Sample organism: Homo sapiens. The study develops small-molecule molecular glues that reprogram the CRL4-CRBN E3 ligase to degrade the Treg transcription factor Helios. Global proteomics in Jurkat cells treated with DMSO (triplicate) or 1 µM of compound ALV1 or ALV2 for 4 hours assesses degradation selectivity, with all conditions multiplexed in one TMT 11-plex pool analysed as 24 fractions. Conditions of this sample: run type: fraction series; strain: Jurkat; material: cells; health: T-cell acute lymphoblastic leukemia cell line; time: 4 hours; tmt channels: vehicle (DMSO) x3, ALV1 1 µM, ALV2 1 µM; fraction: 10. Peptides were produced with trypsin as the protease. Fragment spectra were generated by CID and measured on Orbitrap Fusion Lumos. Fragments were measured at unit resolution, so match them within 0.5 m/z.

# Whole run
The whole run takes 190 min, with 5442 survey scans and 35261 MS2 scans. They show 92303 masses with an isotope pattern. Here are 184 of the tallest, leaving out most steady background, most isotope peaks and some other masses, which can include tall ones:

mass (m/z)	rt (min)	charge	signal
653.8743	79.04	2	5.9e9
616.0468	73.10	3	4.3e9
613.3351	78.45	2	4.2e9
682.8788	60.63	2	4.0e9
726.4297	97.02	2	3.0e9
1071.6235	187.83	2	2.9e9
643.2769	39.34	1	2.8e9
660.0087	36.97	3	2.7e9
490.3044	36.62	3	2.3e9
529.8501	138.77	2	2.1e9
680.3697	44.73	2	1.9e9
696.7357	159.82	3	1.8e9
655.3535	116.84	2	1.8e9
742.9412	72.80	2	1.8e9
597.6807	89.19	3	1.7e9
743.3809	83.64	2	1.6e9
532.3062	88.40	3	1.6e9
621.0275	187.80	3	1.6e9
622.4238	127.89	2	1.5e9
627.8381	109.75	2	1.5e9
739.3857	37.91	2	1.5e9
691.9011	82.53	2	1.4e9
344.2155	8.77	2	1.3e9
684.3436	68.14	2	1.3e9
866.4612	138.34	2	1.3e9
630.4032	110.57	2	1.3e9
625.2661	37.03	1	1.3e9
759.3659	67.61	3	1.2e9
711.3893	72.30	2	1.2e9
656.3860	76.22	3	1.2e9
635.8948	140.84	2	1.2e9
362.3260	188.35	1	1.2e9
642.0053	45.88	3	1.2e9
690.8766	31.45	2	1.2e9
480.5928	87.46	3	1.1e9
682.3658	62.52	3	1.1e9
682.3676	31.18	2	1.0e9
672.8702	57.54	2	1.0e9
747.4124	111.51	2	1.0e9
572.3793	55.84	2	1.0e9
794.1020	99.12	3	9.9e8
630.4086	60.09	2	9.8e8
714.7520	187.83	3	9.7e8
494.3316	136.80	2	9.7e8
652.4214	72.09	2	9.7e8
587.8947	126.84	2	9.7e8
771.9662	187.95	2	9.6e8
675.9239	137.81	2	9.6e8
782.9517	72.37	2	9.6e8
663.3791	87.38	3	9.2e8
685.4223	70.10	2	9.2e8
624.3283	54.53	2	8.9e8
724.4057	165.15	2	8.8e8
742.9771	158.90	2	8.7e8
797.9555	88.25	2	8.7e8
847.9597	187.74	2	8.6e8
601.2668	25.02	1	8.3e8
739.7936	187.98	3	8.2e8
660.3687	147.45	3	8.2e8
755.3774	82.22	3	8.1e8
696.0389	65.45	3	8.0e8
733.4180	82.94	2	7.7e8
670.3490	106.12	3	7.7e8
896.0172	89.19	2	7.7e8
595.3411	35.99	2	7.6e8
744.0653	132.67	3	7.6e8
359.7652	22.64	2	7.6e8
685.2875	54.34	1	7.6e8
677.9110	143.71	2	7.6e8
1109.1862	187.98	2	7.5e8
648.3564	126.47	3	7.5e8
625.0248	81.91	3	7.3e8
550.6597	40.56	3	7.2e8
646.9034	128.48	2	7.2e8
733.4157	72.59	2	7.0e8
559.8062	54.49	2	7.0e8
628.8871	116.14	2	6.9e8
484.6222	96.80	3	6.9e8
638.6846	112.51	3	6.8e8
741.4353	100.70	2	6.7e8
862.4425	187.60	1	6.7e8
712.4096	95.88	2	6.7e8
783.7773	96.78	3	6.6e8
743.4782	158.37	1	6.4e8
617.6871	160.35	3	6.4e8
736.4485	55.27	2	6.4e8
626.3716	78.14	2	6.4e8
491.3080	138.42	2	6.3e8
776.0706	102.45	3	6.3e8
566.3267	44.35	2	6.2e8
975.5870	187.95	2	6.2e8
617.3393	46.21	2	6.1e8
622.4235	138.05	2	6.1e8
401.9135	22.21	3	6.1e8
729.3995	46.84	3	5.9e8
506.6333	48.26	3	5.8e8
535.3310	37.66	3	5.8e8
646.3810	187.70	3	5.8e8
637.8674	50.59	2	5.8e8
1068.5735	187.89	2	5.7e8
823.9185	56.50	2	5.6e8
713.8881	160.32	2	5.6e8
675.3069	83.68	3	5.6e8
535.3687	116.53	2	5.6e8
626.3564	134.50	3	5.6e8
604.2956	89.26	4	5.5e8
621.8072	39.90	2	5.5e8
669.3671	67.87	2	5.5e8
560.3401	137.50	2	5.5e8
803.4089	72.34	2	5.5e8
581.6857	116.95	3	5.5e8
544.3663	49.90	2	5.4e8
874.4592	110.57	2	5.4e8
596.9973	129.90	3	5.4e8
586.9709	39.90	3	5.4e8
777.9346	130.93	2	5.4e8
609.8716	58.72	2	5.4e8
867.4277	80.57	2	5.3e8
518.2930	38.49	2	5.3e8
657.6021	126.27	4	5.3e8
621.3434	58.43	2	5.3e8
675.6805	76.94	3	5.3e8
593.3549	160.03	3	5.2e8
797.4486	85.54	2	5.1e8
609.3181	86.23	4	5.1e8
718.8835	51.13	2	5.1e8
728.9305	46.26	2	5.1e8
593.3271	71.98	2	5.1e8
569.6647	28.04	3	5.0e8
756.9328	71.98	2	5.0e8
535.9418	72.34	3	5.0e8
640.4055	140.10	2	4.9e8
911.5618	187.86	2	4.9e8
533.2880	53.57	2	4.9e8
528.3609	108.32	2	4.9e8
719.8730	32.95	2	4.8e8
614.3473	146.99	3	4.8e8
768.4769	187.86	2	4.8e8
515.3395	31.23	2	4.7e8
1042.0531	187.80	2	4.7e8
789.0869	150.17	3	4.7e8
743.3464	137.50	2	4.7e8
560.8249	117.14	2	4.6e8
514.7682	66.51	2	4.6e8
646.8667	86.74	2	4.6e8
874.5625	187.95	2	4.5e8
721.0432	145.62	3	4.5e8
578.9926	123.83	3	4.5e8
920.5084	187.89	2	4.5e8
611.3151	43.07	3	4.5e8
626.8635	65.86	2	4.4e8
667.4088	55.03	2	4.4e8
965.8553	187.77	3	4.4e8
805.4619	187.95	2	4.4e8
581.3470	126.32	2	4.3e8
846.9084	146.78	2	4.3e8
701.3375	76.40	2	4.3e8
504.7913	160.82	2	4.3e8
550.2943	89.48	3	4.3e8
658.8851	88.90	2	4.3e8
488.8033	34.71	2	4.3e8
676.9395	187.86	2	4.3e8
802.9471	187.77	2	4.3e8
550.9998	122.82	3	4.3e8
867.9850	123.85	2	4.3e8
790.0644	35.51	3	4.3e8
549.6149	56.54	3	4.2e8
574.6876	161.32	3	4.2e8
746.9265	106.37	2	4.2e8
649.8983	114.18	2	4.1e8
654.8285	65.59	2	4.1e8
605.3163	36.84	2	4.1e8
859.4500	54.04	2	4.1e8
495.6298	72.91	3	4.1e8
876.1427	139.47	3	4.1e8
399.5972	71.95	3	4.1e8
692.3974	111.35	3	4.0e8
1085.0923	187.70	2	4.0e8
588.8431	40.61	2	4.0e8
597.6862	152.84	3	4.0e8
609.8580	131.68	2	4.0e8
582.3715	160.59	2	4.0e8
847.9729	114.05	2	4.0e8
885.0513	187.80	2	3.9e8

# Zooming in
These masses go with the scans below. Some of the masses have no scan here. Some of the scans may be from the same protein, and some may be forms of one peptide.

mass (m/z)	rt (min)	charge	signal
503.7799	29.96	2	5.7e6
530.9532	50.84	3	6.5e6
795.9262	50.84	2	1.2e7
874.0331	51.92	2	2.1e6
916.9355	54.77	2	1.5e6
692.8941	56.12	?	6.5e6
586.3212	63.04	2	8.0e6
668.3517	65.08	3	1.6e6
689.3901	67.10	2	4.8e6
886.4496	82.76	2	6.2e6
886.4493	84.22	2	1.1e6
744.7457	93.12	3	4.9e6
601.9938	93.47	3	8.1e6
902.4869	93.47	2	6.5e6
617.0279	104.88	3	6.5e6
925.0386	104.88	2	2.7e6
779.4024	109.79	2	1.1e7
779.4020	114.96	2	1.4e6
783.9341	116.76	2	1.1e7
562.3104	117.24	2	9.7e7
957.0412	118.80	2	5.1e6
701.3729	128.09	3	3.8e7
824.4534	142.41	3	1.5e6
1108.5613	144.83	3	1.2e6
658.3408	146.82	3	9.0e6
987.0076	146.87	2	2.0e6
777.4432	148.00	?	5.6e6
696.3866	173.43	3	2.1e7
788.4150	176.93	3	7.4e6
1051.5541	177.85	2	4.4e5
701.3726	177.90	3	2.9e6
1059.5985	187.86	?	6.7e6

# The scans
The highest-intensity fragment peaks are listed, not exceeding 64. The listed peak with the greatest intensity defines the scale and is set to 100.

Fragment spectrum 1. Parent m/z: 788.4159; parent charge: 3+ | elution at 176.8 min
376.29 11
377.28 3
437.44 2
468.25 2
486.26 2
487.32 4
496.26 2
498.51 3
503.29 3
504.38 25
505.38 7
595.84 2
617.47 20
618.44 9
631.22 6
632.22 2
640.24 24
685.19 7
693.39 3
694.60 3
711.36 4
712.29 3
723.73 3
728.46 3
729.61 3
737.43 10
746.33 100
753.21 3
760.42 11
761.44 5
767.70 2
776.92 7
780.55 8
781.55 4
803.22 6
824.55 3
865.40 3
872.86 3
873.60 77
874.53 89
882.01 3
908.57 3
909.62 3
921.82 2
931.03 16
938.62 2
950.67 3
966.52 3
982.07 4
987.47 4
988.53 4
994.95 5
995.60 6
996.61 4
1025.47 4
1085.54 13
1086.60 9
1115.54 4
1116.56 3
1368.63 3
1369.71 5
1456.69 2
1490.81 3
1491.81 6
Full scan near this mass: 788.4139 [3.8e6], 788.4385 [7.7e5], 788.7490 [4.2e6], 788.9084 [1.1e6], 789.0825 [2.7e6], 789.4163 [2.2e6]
Candidate: (+229.16)-ASDEQIPDPWSQYLQK(+229.16)
Certainty: 99%
Alternative assignments: nothing close
From: Trafficking protein particle complex subunit 8 (TRAPPC8, Q9Y2L5)
Fragment assignments: 376.29 y1; 377.28 y1 iso1; 487.32 y2-NH3; 503.29 b3; 504.38 y2; 505.38 y2 iso1; 617.47 y3; 618.44 y3 iso1; 640.24 y8++; 728.46 b11++; 746.33 y10++; 760.42 b5; 761.44 b5 iso1; 780.55 y4; 781.55 y4 iso1; 873.60 b6; 908.57 y5; 995.60 y6; 996.61 y6 iso1; 1085.54 b8; 1086.60 b8 iso1; 1368.63 b10; 1490.81 y10

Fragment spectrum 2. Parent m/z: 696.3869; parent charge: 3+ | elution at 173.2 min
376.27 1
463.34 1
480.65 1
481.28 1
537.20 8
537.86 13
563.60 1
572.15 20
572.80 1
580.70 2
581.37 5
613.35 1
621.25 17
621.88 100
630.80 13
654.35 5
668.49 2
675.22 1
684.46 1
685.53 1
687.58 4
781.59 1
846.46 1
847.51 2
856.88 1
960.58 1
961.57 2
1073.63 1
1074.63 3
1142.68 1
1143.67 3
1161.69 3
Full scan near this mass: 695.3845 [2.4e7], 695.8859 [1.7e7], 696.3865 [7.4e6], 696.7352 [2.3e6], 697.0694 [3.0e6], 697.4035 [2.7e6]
Candidate: no reliable match

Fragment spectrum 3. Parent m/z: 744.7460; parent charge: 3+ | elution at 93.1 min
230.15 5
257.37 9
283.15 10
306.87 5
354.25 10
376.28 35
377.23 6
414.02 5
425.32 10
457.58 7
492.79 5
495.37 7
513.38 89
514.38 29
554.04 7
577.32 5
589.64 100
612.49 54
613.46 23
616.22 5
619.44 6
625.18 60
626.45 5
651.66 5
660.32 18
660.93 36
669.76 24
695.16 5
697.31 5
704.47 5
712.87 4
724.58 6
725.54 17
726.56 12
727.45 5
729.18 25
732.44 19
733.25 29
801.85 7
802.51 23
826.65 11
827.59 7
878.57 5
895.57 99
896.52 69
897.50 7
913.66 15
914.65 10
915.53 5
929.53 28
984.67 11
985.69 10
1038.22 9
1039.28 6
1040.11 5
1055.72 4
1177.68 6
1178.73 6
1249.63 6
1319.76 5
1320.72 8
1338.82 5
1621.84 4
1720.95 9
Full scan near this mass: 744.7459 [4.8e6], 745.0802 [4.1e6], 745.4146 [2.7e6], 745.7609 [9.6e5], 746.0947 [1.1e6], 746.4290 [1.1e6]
Candidate: (+229.16)-TC(+57.02)QLYPNAAASTLVHK(+229.16)
Certainty: 99%
Alternative assignments: nothing close
From: Poly(A) polymerase gamma (PAPOLG, Q9BWT3)
Fragment assignments: 257.37 y2++; 306.87 y3++; 376.28 y1; 377.23 y1 iso1; 414.02 y5++; 457.58 y6++; 492.79 y7++; 495.37 y2-H2O; 513.38 y2; 514.38 y2 iso1; 589.64 b8++; 612.49 y3; 613.46 y3 iso1; 619.44 b3; 625.18 b9++; 660.32 b10++; 669.76 y11++; 725.54 y4; 732.44 b4; 826.65 y5; 827.59 y5 iso1; 878.57 b5-NH3; 895.57 b5; 896.52 b5 iso1; 913.66 y6; 914.65 y6 iso1; 984.67 y7; 1055.72 y8; 1177.68 b8; 1319.76 b10; 1320.72 y11-NH3

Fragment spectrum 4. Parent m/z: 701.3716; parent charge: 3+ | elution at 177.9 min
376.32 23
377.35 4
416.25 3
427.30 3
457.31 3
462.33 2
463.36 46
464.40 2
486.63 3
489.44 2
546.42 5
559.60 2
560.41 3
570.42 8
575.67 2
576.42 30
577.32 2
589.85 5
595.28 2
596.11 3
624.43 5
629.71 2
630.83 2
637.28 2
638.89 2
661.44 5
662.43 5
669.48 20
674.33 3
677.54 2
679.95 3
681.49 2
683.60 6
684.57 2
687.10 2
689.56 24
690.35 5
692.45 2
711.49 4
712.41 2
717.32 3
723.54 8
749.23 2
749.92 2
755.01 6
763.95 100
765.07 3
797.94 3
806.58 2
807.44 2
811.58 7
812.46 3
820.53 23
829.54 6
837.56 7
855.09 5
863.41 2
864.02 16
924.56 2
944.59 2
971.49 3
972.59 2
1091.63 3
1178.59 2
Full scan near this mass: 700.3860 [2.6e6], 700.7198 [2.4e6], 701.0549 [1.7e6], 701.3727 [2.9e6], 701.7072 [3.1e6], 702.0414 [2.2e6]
Candidate: (+229.16)-GAVLVC(+57.02)DM(+15.99)SSNFLSK(+229.16)
Certainty: 99%
Alternative assignments: nothing close
From: Phosphoserine aminotransferase (PSAT1, Q9Y617)
Fragment assignments: 376.32 y1; 377.35 y1 iso1; 457.31 b3; 463.36 y2; 464.40 y2 iso1; 546.42 b8++; 570.42 b4; 576.42 y3; 577.32 y3 iso1; 589.85 b9++; 669.48 b5; 723.54 y4; 763.95 b12++; 820.53 b13++ or y5-NH3; 829.54 b6; 837.56 y5; 864.02 b14++ or y13-H2O++; 924.56 y6; 944.59 b7; 1091.63 b8; 1178.59 b9

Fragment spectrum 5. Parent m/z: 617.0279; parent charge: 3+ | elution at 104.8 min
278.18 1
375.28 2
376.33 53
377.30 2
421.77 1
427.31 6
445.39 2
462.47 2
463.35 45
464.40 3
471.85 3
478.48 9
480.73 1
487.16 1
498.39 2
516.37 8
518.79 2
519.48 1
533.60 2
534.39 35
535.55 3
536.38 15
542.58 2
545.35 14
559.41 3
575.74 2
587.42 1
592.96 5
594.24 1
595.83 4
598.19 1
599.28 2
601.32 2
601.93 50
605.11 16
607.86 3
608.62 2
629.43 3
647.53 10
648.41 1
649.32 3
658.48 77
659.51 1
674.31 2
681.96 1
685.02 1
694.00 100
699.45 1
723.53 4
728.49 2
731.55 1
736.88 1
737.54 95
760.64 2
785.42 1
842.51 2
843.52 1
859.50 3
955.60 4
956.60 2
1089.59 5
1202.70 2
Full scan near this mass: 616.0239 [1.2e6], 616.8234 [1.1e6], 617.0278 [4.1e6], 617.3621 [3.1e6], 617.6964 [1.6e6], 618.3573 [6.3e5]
Candidate: (+229.16)-LASTEQTELLASK(+229.16)
Certainty: 99%
Alternative assignments: nothing close
From: CDK5 regulatory subunit-associated protein 2 (CDK5RAP2, Q96SN8)
Fragment assignments: 376.33 y1; 377.30 y1 iso1; 463.35 y2; 464.40 y2 iso1; 471.85 b7-H2O++; 516.37 y3-H2O; 534.39 y3; 535.55 y3 iso1; 536.38 b8-H2O++; 545.35 b8++; 592.96 b9-H2O++; 601.93 b9++; 629.43 y4-H2O; 647.53 y4; 648.41 y4 iso1; 649.32 b10-H2O++; 658.48 b10++; 694.00 b11++; 728.49 b12-H2O++; 737.54 b12++; 842.51 b6-NH3; 843.52 b6-NH3 iso1; 859.50 b6; 1089.59 b8; 1202.70 b9

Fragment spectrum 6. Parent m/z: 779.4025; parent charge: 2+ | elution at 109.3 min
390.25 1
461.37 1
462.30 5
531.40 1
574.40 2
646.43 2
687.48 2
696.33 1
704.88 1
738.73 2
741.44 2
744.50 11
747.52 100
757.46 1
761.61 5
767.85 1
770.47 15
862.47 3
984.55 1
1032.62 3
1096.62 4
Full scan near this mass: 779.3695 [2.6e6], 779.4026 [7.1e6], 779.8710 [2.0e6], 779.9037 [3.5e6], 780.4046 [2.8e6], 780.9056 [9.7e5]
Candidate: (+229.16)-C(+57.02)AIIM(+15.99)FDVTSR
Certainty: 90%
Alternative assignments: nothing close
From: GTP-binding nuclear protein Ran (RAN, P62826)
Fragment assignments: 390.25 b1; 462.30 y4; 574.40 b3; 687.48 b4; 770.47 precursor-H2O++; 1096.62 b7

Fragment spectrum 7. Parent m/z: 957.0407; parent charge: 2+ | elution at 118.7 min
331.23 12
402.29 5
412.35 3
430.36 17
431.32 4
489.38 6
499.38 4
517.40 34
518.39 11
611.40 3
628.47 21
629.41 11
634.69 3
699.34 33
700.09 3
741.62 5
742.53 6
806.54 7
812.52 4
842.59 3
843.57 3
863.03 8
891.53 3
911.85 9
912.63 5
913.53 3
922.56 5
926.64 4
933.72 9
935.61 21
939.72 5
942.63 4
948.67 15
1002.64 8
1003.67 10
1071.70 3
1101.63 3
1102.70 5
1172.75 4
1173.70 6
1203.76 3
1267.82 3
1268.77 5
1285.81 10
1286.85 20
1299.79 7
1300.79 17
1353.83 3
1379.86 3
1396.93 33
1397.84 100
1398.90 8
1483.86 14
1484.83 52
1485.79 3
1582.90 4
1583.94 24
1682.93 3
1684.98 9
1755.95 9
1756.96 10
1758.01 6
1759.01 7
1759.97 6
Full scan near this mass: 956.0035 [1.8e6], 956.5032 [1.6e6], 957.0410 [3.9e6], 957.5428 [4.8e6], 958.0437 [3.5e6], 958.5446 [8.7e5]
Candidate: (+229.16)-TVSPPTVC(+57.02)TIPTVVGR
Certainty: 99%
Alternative assignments: nothing close
From: Poly(A) polymerase gamma (PAPOLG, Q9BWT3)
Fragment assignments: 331.23 y3 or b1; 402.29 a2; 430.36 y4 or b2; 489.38 a3; 499.38 b3-H2O; 517.40 b3; 518.39 b3 iso1; 611.40 y6-NH3; 628.47 y6; 629.41 y6 iso1; 699.34 y13++; 741.62 y7; 742.53 y14++; 812.52 b6; 842.59 y8; 1002.64 y9; 1071.70 b8; 1101.63 y10; 1172.75 b9; 1267.82 b10-H2O; 1268.77 b10-NH3; 1285.81 b10; 1299.79 y12; 1379.86 y13-NH3; 1396.93 y13; 1483.86 y14 or b12

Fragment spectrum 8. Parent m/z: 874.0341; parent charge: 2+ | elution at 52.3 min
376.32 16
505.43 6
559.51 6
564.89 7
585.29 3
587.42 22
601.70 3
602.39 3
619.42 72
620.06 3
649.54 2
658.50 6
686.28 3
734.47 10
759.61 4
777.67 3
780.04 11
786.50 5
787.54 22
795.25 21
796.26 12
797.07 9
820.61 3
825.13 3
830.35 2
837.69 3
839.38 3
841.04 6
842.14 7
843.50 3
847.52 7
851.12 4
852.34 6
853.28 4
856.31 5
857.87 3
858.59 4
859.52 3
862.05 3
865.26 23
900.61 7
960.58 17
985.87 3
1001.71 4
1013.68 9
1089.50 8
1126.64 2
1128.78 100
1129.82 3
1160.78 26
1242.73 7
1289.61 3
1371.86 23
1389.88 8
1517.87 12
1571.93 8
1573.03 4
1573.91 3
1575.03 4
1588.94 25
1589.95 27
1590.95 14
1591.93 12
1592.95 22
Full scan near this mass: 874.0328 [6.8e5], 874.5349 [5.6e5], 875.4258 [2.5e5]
Candidate: (+229.16)-K(+229.16)AELLDNEK(+229.16)
Certainty: 99%
Alternative assignments: nothing close
From: Calcyclin-binding protein (CACYBP, Q9HB71)
Fragment assignments: 376.32 y1; 505.43 y2; 559.51 a1; 587.42 b1; 602.39 y3-NH3; 619.42 y3; 658.50 b2; 734.47 y4; 759.61 a3; 787.54 b3; 847.52 y5; 865.26 precursor-H2O++; 900.61 b4; 960.58 y6; 1013.68 b5; 1089.50 y7; 1128.78 b6; 1129.82 b6 iso1; 1160.78 y8; 1242.73 b7; 1371.86 b8

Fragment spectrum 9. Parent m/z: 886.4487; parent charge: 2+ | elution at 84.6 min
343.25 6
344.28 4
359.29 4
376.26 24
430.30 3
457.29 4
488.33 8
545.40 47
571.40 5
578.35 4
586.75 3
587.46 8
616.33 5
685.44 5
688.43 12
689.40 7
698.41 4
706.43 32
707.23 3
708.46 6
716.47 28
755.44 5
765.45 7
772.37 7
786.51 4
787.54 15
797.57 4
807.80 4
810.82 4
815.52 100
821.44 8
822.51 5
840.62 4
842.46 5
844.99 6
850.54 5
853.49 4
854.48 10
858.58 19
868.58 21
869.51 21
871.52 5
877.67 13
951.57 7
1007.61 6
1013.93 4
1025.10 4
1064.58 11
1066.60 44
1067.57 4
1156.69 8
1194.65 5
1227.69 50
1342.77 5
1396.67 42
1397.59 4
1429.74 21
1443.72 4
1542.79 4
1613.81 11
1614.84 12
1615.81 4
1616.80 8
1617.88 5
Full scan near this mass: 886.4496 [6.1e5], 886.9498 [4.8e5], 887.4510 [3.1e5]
Candidate: (+229.16)-ISN(+0.98)YGWDQSDK(+229.16)
Certainty: 99%
Alternative assignments: nothing close
From: Calcyclin-binding protein (CACYBP, Q9HB71)
Fragment assignments: 343.25 b1; 359.29 y1-NH3; 376.26 y1; 430.30 b2; 545.40 b3; 578.35 y3; 688.43 y4-H2O; 706.43 y4; 707.23 y4 iso1; 708.46 b4; 765.45 b5; 821.44 y5; 822.51 y5 iso1; 877.67 precursor-H2O++; 951.57 b6; 1007.61 y6; 1064.58 y7; 1066.60 b7; 1067.57 b7 iso1; 1194.65 b8; 1227.69 y8; 1342.77 y9; 1396.67 b10; 1397.59 b10 iso1; 1429.74 y10

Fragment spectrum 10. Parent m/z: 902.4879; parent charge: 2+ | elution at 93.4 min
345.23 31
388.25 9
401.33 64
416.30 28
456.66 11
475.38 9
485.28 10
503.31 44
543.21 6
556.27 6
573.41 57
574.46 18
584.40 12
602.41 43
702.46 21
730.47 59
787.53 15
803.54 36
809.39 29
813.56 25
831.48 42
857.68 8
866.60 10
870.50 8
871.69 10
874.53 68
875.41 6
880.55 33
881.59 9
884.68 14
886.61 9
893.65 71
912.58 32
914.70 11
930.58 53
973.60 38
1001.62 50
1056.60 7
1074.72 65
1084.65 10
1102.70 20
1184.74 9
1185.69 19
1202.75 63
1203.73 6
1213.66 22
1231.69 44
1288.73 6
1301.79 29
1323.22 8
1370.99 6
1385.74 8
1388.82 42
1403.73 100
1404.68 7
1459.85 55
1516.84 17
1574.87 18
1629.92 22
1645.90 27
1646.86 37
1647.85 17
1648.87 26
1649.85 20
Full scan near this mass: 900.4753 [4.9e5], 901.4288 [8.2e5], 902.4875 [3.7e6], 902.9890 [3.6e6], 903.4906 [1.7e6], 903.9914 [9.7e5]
Candidate: (+229.16)-DASVQTVATEGDLLR
Certainty: 99%
Alternative assignments: nothing close
From: CDK5 regulatory subunit-associated protein 2 (CDK5RAP2, Q96SN8)
Fragment assignments: 345.23 b1; 388.25 a2; 401.33 y3; 416.30 b2; 475.38 a3; 485.28 b3-H2O; 503.31 b3; 556.27 y5-NH3; 573.41 y5; 584.40 b4-H2O; 602.41 b4; 702.46 y6; 730.47 b5; 803.54 y7; 813.56 b6-H2O; 831.48 b6; 857.68 y8-NH3; 874.53 y8; 875.41 y8 iso1; 893.65 precursor-H2O++; 912.58 b7-H2O; 930.58 b7; 973.60 y9; 1001.62 b8; 1056.60 y10-H2O; 1074.72 y10; 1084.65 b9-H2O; 1102.70 b9; 1184.74 y11-H2O; 1185.69 y11-NH3; 1202.75 y11; 1213.66 b10-H2O; 1231.69 b10; 1288.73 b11; 1301.79 y12; 1370.99 y13-H2O; 1385.74 b12-H2O; 1388.82 y13; 1403.73 b12; 1404.68 b12 iso1; 1459.85 y14; 1516.84 b13; 1629.92 b14

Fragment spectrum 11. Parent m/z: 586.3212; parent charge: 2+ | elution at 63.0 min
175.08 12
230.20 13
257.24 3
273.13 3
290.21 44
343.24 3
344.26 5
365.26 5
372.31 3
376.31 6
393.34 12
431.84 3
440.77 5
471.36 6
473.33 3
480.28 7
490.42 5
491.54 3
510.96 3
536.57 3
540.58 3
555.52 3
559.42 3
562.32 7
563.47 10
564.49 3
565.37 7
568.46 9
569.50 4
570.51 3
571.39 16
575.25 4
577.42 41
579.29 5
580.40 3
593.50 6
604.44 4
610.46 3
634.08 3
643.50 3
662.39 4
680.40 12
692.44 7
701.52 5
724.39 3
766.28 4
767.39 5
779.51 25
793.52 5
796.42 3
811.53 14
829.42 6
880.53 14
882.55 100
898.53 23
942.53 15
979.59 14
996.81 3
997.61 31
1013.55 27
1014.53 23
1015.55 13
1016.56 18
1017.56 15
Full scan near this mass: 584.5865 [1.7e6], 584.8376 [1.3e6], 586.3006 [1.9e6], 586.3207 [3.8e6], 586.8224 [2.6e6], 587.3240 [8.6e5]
Candidate: (+229.16)-YSLSMSVR
Certainty: 99%
Alternative assignments: nothing close
From: Trafficking protein particle complex subunit 8 (TRAPPC8, Q9Y2L5)
Fragment assignments: 175.08 y1; 257.24 y2-NH3; 290.21 y5++; 343.24 y3-H2O; 344.26 y3-NH3; 365.26 a1; 393.34 b1; 480.28 b2; 562.32 y5-NH3; 565.37 a3; 577.42 precursor-H2O++; 579.29 y5; 593.50 b3; 662.39 b4-H2O; 680.40 b4; 692.44 y6; 779.51 y7; 793.52 b5-H2O; 811.53 b5; 880.53 b6-H2O; 898.53 b6; 979.59 b7-H2O; 997.61 b7

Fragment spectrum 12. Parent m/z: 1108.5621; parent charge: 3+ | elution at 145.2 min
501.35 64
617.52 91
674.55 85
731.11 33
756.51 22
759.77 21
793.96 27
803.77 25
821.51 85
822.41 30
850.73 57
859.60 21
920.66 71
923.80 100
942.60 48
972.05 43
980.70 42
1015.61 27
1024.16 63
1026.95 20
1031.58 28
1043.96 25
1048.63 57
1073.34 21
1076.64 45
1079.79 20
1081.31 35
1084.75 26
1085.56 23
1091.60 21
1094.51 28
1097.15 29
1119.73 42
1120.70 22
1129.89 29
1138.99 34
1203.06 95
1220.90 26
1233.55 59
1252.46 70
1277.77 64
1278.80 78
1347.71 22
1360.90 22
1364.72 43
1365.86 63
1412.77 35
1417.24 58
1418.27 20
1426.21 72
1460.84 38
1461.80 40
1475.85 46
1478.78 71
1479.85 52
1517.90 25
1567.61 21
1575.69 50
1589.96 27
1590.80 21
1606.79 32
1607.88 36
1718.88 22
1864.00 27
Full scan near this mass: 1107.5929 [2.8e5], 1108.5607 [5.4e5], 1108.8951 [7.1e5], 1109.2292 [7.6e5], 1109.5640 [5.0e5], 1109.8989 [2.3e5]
Candidate: (+229.16)-RDSPASTSSDNLGSLQNSGTAQVFSLVAER
Certainty: 99%
Alternative assignments: nothing close
From: E3 ubiquitin-protein ligase UBR3 (UBR3, Q6ZT12)
Fragment assignments: 501.35 b2; 617.52 b10++; 674.55 y6 or b11++; 731.11 b12++; 756.51 b5; 759.77 b13++; 793.96 b14-H2O++; 803.77 y15++; 821.51 y7; 822.41 y7 iso1; 859.60 b15++; 920.66 y8; 923.80 b16++; 980.70 b17++; 1024.16 b18++; 1031.58 b8; 1043.96 b19-H2O++ or b19-NH3++; 1048.63 y9; 1119.73 y10; 1120.70 y10 iso1; 1129.89 b21-H2O++; 1138.99 b21++; 1203.06 b22++; 1220.90 y11; 1233.55 b10; 1252.46 b23++; 1277.77 y12; 1347.71 b11; 1364.72 y13; 1478.78 y14; 1479.85 y14 iso1; 1517.90 b13; 1575.69 b29++; 1606.79 y15; 1607.88 y15 iso1; 1864.00 y18

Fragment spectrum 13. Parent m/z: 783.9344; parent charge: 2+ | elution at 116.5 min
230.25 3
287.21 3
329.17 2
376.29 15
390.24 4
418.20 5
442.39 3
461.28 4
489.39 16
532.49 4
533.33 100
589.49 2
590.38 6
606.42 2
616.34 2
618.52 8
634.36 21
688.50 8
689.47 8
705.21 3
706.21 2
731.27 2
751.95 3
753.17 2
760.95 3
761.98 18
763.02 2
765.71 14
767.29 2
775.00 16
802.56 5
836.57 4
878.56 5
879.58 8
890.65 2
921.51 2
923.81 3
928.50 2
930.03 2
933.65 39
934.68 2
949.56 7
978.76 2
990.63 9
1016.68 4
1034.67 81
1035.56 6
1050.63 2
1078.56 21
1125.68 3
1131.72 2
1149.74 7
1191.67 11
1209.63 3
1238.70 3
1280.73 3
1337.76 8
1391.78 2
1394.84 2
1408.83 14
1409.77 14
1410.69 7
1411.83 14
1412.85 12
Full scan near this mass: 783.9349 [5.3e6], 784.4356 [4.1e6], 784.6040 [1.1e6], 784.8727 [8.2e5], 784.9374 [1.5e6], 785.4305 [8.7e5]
Candidate: (+229.16)-GMDTPAFELK(+229.16)
Certainty: 99%
Alternative assignments: nothing close
From: Histidine--tRNA ligase, mitochondrial (HARS2, P49590)
Fragment assignments: 287.21 b1; 376.29 y1; 390.24 a2; 418.20 b2; 489.39 y2; 533.33 b3; 606.42 a4; 616.34 b4-H2O; 618.52 y3; 634.36 b4; 765.71 y4; 775.00 precursor-H2O++; 802.56 b6; 836.57 y5; 933.65 y6; 934.68 y6 iso1; 949.56 b7; 1016.68 y7-H2O; 1034.67 y7; 1035.56 y7 iso1; 1050.63 a8; 1078.56 b8; 1131.72 y8-H2O; 1149.74 y8; 1191.67 b9; 1280.73 y9

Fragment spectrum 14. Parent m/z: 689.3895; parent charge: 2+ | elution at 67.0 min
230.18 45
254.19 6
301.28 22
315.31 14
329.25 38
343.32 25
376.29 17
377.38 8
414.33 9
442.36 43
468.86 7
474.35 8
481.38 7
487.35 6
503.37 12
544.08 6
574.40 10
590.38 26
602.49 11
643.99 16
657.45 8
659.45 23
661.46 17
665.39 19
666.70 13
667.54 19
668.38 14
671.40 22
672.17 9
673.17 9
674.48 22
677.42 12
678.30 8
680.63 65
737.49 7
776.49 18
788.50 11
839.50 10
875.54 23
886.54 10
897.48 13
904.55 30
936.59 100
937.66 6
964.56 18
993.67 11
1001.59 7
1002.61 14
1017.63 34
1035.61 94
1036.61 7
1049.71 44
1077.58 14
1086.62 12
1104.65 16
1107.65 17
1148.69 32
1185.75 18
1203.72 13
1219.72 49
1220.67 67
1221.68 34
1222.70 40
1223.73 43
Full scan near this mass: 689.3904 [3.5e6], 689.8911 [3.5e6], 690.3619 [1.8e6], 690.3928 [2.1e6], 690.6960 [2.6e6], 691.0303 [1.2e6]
Candidate: (+229.16)-IC(+57.02)SVSQISVR
Certainty: 99%
Alternative assignments: nothing close
From: Trafficking protein particle complex subunit 9 (TRAPPC9, Q96Q05)
Fragment assignments: 315.31 a1; 343.32 b1; 474.35 y4; 503.37 b2; 590.38 b3; 602.49 y5; 661.46 a4; 671.40 b4-H2O or y6-H2O; 680.63 precursor-H2O++; 776.49 b5; 788.50 y7; 875.54 y8; 886.54 b6-H2O; 904.55 b6; 1017.63 b7; 1035.61 y9; 1036.61 y9 iso1; 1086.62 b8-H2O; 1104.65 b8; 1185.75 b9-H2O; 1203.72 b9

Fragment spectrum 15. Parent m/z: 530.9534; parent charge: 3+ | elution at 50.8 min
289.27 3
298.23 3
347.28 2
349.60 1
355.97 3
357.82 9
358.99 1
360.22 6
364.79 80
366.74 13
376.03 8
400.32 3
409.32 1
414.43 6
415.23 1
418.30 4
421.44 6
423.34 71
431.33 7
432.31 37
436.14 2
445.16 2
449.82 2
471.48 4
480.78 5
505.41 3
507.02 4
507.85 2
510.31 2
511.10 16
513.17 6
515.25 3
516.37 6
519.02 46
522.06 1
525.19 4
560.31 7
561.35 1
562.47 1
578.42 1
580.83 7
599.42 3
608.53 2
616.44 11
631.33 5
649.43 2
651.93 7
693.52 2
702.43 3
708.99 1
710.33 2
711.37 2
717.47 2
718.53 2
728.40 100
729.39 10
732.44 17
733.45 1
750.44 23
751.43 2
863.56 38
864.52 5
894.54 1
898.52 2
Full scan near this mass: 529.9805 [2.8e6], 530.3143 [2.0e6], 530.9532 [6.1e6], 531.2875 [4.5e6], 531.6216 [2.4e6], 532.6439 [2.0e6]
Candidate: (+229.16)-FQGSTLPAEAANR
Certainty: 99%
Alternative assignments: nothing close
From: Trafficking protein particle complex subunit 9 (TRAPPC9, Q96Q05)
Fragment assignments: 289.27 y2; 360.22 y3; 364.79 y7++; 376.03 b5++; 421.44 y8++; 423.34 b6-H2O++; 431.33 y4; 432.31 b6++; 480.78 b7++; 505.41 b2; 515.25 y10++; 516.37 b8++; 560.31 y5; 561.35 y5 iso1; 580.83 b9++; 616.44 b10++; 649.43 b4; 651.93 b11++; 711.37 y7-NH3; 728.40 y7; 729.39 y7 iso1; 732.44 b5-H2O; 733.45 b5-H2O iso1; 750.44 b5; 751.43 b5 iso1; 863.56 b6; 864.52 b6 iso1

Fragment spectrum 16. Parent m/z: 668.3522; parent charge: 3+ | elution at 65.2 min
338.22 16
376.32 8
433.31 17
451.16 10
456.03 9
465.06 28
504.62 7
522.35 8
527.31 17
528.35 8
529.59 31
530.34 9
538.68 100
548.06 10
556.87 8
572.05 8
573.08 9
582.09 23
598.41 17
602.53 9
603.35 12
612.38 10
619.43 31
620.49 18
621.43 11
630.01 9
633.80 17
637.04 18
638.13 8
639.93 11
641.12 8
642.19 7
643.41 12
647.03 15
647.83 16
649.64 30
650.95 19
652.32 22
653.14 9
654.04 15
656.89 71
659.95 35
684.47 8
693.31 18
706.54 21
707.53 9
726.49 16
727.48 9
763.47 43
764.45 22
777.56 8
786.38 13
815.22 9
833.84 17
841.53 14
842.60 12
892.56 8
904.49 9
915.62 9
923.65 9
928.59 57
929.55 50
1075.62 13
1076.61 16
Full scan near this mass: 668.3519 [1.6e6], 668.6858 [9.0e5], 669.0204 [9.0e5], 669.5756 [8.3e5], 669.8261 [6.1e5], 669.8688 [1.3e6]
Candidate: (+229.16)-SPLAQDSPSQGSPALYR
Certainty: 99%
Alternative assignments: nothing close
From: Cell division cycle-associated protein 2 (CDCA2, Q69YH5)
Fragment assignments: 338.22 y2; 433.31 y3-H2O; 504.62 b8-H2O++; 522.35 y4; 527.31 b3; 538.68 y10++; 556.87 b9++; 582.09 y11++; 598.41 b4; 619.43 y5; 649.64 b11++; 706.54 y6; 707.53 y6 iso1; 726.49 b5; 727.48 b5 iso1; 763.47 y7; 764.45 y7 iso1; 841.53 b6; 928.59 b7; 1075.62 y10

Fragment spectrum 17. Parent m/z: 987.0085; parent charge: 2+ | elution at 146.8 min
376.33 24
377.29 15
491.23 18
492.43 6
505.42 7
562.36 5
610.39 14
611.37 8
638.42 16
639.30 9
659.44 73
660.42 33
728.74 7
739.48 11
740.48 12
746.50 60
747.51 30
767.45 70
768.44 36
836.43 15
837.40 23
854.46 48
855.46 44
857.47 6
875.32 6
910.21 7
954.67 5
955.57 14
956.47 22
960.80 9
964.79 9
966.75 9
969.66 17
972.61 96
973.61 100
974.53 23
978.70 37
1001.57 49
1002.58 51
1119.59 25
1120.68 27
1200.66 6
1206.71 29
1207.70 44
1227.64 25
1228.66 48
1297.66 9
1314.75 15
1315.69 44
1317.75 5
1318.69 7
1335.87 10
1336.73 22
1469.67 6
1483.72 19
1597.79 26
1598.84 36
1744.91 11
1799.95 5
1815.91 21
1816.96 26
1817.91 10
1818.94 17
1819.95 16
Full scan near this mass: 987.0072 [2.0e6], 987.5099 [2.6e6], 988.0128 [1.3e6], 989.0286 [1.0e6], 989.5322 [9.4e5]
Candidate: (+229.16)-FNFESFPESPGEK(+229.16)
Certainty: 99%
Alternative assignments: nothing close
From: Trafficking protein particle complex subunit 9 (TRAPPC9, Q96Q05)
Fragment assignments: 376.33 y1; 377.29 b1; 491.23 b2; 492.43 b2 iso1; 505.42 y2; 562.36 y3; 610.39 a3; 638.42 b3; 659.44 y4; 660.42 y4 iso1; 739.48 a4; 746.50 y5; 747.51 y5 iso1; 767.45 b4; 768.44 b4 iso1; 836.43 b5-H2O; 837.40 b5-NH3; 854.46 b5; 857.47 y6-H2O; 954.67 y7-H2O; 955.57 y7-NH3; 972.61 y7; 1001.57 b6; 1119.59 y8; 1206.71 y9; 1227.64 b8; 1297.66 b9-NH3; 1314.75 b9; 1317.75 y10-H2O; 1318.69 y10-NH3; 1335.87 y10; 1597.79 b12

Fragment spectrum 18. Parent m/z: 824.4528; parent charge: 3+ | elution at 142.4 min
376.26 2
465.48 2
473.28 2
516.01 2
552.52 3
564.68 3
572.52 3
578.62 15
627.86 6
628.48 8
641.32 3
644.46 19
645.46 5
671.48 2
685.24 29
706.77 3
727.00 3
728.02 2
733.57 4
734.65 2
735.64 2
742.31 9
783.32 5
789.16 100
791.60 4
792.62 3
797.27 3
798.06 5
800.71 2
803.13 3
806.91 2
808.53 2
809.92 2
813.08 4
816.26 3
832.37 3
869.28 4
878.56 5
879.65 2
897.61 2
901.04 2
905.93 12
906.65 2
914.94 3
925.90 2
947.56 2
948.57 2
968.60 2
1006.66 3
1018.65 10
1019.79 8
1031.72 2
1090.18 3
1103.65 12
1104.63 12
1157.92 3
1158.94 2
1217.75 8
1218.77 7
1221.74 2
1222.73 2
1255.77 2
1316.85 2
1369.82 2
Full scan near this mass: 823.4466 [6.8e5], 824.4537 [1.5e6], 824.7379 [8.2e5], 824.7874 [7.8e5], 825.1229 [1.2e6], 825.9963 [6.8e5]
Candidate: (+229.16)-NEFITLAHVNPQSFPGNK(+229.16)
Certainty: 99%
Alternative assignments: nothing close
From: Poly(A) polymerase gamma (PAPOLG, Q9BWT3)
Fragment assignments: 376.26 y1; 473.28 b2; 552.52 y8++; 578.62 b8++; 627.86 b9++; 644.46 y4; 645.46 y4 iso1; 685.24 b10++; 791.60 y5; 878.56 y6; 879.65 y6 iso1; 905.93 b14-H2O++ or b14-NH3++; 947.56 b6; 1006.66 y7; 1018.65 b7; 1019.79 b7 iso1; 1103.65 y8; 1217.75 y9; 1218.77 y9 iso1; 1316.85 y10

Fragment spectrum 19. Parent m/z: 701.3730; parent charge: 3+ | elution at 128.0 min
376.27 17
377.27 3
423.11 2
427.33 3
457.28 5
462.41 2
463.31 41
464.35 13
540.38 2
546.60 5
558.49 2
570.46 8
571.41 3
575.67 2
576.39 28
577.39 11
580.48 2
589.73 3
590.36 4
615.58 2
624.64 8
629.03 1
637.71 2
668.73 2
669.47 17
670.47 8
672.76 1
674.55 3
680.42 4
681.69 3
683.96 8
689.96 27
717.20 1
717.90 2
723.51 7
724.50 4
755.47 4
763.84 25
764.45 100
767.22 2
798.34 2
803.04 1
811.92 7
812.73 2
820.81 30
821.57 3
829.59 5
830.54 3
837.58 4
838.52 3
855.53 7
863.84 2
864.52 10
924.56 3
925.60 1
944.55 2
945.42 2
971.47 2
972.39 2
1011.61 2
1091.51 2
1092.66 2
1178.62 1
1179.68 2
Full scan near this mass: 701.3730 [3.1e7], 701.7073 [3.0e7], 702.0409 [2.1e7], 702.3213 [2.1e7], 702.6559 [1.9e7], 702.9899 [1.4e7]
Same precursor as scan 4, but 50 min earlier. Shared peaks include scan 4's b9, b12++, y1, y2, y3, y4, y5 and y6.
Candidate: (+229.16)-GAVLVC(+57.02)DM(+15.99)SSNFLSK(+229.16)
Certainty: 99%
Alternative assignments: nothing close
From: Phosphoserine aminotransferase (PSAT1, Q9Y617)
Fragment assignments: 376.27 y1; 377.27 y1 iso1; 457.28 b3; 463.31 y2; 464.35 y2 iso1; 570.46 b4; 571.41 b4 iso1; 576.39 y3; 577.39 y3 iso1; 669.47 b5; 670.47 b5 iso1; 723.51 y4; 724.50 y4 iso1; 763.84 b12++; 820.81 b13++; 829.59 b6; 830.54 b6 iso1; 837.58 y5; 924.56 y6; 925.60 y6 iso1; 944.55 b7; 1011.61 y7; 1091.51 b8; 1178.62 b9

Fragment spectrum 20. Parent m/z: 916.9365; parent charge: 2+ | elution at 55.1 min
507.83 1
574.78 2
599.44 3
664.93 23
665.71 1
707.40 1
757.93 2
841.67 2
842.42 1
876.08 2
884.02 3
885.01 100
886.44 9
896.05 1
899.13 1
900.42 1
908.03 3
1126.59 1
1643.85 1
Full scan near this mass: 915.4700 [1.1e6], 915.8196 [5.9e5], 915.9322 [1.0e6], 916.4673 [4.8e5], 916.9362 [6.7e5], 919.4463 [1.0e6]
Candidate: (+42.01)-M(+15.99)EADGAGEQMRPLLTR
Certainty: 90%
Alternative assignments: nothing close
From: Isoform 6 of Sodium bicarbonate cotransporter 3 (SLC4A7, Q9Y6M7-6) (or a close relative)
Fragment assignments: 599.44 y5; 664.93 y12++; 757.93 y14++; 886.44 y7; 908.03 precursor-H2O++

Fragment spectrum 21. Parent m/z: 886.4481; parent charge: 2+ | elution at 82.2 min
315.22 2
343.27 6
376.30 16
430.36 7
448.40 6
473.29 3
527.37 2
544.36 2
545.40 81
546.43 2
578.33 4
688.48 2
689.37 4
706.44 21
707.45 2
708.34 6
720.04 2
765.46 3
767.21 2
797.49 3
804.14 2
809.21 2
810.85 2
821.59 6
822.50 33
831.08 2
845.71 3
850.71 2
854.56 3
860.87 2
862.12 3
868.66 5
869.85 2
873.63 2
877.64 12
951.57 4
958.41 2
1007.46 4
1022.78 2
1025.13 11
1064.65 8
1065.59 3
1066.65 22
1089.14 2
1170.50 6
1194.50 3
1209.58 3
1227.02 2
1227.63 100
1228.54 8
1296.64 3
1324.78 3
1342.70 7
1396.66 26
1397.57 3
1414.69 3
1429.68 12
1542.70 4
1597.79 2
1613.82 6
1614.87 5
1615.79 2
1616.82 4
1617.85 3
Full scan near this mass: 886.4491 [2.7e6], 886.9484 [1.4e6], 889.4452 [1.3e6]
The same precursor as scan 9, but 2 min earlier. Shared peaks include scan 9's y3, y4, y5, y6, y7, y8, y9 and y10.
Candidate: (+229.16)-ISN(+0.98)YGWDQSDK(+229.16)
Certainty: 95%
Alternative assignments: nothing close
From: Calcyclin-binding protein (CACYBP, Q9HB71)
Fragment assignments: 315.22 a1; 343.27 b1; 376.30 y1; 430.36 b2; 473.29 y2-H2O; 527.37 b3-H2O; 545.40 b3; 546.43 b3 iso1; 578.33 y3; 688.48 y4-H2O; 689.37 y4-NH3; 706.44 y4; 707.45 y4 iso1; 708.34 b4; 765.46 b5; 821.59 y5; 877.64 precursor-H2O++; 951.57 b6; 1007.46 y6; 1064.65 y7; 1065.59 y7 iso1; 1066.65 b7; 1194.50 b8; 1209.58 y8-H2O; 1227.63 y8; 1228.54 y8 iso1; 1324.78 y9-H2O; 1342.70 y9; 1396.66 b10; 1397.57 b10 iso1; 1429.68 y10

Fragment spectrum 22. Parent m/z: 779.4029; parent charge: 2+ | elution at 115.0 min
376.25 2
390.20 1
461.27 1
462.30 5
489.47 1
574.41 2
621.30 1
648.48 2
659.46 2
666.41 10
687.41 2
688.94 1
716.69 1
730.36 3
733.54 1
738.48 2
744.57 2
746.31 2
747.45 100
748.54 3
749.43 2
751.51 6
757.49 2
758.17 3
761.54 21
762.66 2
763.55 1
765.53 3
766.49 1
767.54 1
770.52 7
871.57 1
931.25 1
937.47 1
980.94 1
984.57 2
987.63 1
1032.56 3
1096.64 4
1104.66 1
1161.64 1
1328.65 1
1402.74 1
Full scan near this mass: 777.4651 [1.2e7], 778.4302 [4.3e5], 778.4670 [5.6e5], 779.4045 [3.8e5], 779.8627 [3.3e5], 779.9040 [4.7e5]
The same precursor as scan 6, but 6 min later. Shared peaks include that scan's b3, b7 and y4.
Candidate: (+229.16)-C(+57.02)AIIM(+15.99)FDVTSR
Certainty: 70%
Alternative assignments: nothing close
From: GTP-binding nuclear protein Ran (RAN, P62826), if the peptide is right
Fragment assignments: 462.30 y4; 574.41 b3; 770.52 precursor-H2O++; 1096.64 b7

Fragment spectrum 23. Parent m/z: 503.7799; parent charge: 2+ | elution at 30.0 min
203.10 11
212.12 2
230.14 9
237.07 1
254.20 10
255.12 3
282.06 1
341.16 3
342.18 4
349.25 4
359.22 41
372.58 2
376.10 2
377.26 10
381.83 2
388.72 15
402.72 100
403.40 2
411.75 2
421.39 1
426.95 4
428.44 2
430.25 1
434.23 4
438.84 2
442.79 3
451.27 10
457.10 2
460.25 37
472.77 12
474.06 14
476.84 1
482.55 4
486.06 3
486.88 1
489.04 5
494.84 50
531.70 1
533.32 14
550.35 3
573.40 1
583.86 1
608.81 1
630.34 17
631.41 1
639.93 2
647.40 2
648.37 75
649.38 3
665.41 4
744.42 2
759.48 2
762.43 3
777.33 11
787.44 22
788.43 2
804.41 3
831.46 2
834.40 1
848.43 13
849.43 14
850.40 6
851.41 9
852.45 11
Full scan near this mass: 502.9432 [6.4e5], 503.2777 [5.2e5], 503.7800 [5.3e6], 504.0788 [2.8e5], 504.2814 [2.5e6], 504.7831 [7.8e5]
Candidate: (+229.16)-FGVDRPS
Certainty: 99%
Alternative assignments: nothing close
From: Ubiquitin/ISG15-conjugating enzyme E2 L6 (UBE2L6, O14933)
Fragment assignments: 203.10 y2; 341.16 y3-H2O; 342.18 y3-NH3; 349.25 a1; 359.22 y3; 377.26 b1; 402.72 b5++; 434.23 b2; 451.27 b6++; 494.84 precursor-H2O++; 533.32 b3; 630.34 y6; 631.41 y6 iso1; 648.37 b4; 649.38 b4 iso1; 787.44 b5-NH3; 788.43 b5-NH3 iso1; 804.41 b5

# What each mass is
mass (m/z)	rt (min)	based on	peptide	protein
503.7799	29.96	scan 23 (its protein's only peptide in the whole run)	(+229.16)-FGVDRPS	UBE2L6 (rests on one peptide)
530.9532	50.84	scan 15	(+229.16)-FQGSTLPAEAANR	TRAPPC9
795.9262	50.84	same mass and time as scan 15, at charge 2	(+229.16)-FQGSTLPAEAANR	TRAPPC9
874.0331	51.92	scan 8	(+229.16)-K(+229.16)AELLDNEK(+229.16)	CACYBP
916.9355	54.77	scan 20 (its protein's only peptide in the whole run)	(+42.01)-M(+15.99)EADGAGEQMRPLLTR	SLC4A7 (or a close relative) (rests on one peptide)
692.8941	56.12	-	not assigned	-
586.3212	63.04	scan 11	(+229.16)-YSLSMSVR	TRAPPC8
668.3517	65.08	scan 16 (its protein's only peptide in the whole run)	(+229.16)-SPLAQDSPSQGSPALYR	CDCA2 (rests on one peptide)
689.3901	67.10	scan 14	(+229.16)-IC(+57.02)SVSQISVR	TRAPPC9
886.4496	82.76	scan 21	(+229.16)-ISN(+0.98)YGWDQSDK(+229.16)	CACYBP
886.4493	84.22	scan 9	(+229.16)-ISN(+0.98)YGWDQSDK(+229.16)	CACYBP
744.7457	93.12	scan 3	(+229.16)-TC(+57.02)QLYPNAAASTLVHK(+229.16)	PAPOLG
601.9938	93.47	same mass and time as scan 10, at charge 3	(+229.16)-DASVQTVATEGDLLR	CDK5RAP2
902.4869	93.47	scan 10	(+229.16)-DASVQTVATEGDLLR	CDK5RAP2
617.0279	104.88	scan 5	(+229.16)-LASTEQTELLASK(+229.16)	CDK5RAP2
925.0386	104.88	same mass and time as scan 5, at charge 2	(+229.16)-LASTEQTELLASK(+229.16)	CDK5RAP2
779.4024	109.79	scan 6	(+229.16)-C(+57.02)AIIM(+15.99)FDVTSR	RAN
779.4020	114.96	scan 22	(+229.16)-C(+57.02)AIIM(+15.99)FDVTSR (uncertain)	RAN, if the peptide is right
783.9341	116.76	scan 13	(+229.16)-GMDTPAFELK(+229.16)	HARS2
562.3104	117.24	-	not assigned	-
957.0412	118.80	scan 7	(+229.16)-TVSPPTVC(+57.02)TIPTVVGR	PAPOLG
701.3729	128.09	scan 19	(+229.16)-GAVLVC(+57.02)DM(+15.99)SSNFLSK(+229.16)	PSAT1
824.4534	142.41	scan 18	(+229.16)-NEFITLAHVNPQSFPGNK(+229.16)	PAPOLG
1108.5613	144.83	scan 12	(+229.16)-RDSPASTSSDNLGSLQNSGTAQVFSLVAER	UBR3
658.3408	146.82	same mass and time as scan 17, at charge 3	(+229.16)-FNFESFPESPGEK(+229.16)	TRAPPC9
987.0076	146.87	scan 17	(+229.16)-FNFESFPESPGEK(+229.16)	TRAPPC9
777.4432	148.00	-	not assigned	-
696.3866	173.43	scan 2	not assigned	-
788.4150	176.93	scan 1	(+229.16)-ASDEQIPDPWSQYLQK(+229.16)	TRAPPC8
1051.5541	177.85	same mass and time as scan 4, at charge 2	(+229.16)-GAVLVC(+57.02)DM(+15.99)SSNFLSK(+229.16)	PSAT1
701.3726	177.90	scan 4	(+229.16)-GAVLVC(+57.02)DM(+15.99)SSNFLSK(+229.16)	PSAT1
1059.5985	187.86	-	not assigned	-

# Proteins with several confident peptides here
- Scans 1 and 11: 2 peptides of Trafficking protein particle complex subunit 8 (TRAPPC8, Q9Y2L5). These scans cover residues 236-251 and 866-873 of its 1435 residues.
- Scans 3, 7 and 18: 3 peptides of Poly(A) polymerase gamma (PAPOLG, Q9BWT3). These scans cover residues 255-270, 407-424 and 597-612 of its 736 residues.
- Scans 5 and 10: 2 peptides of CDK5 regulatory subunit-associated protein 2 (CDK5RAP2, Q96SN8). These scans cover residues 695-707 and 870-884 of its 1893 residues.
- Scans 8, 9 and 21: 2 peptides of Calcyclin-binding protein (CACYBP, Q9HB71). These scans cover residues 51-59 and 75-85 of its 228 residues.
- Scans 14, 15 and 17: 3 peptides of Trafficking protein particle complex subunit 9 (TRAPPC9, Q96Q05). These scans cover residues 38-47, 271-283 and 945-957 of its 1148 residues.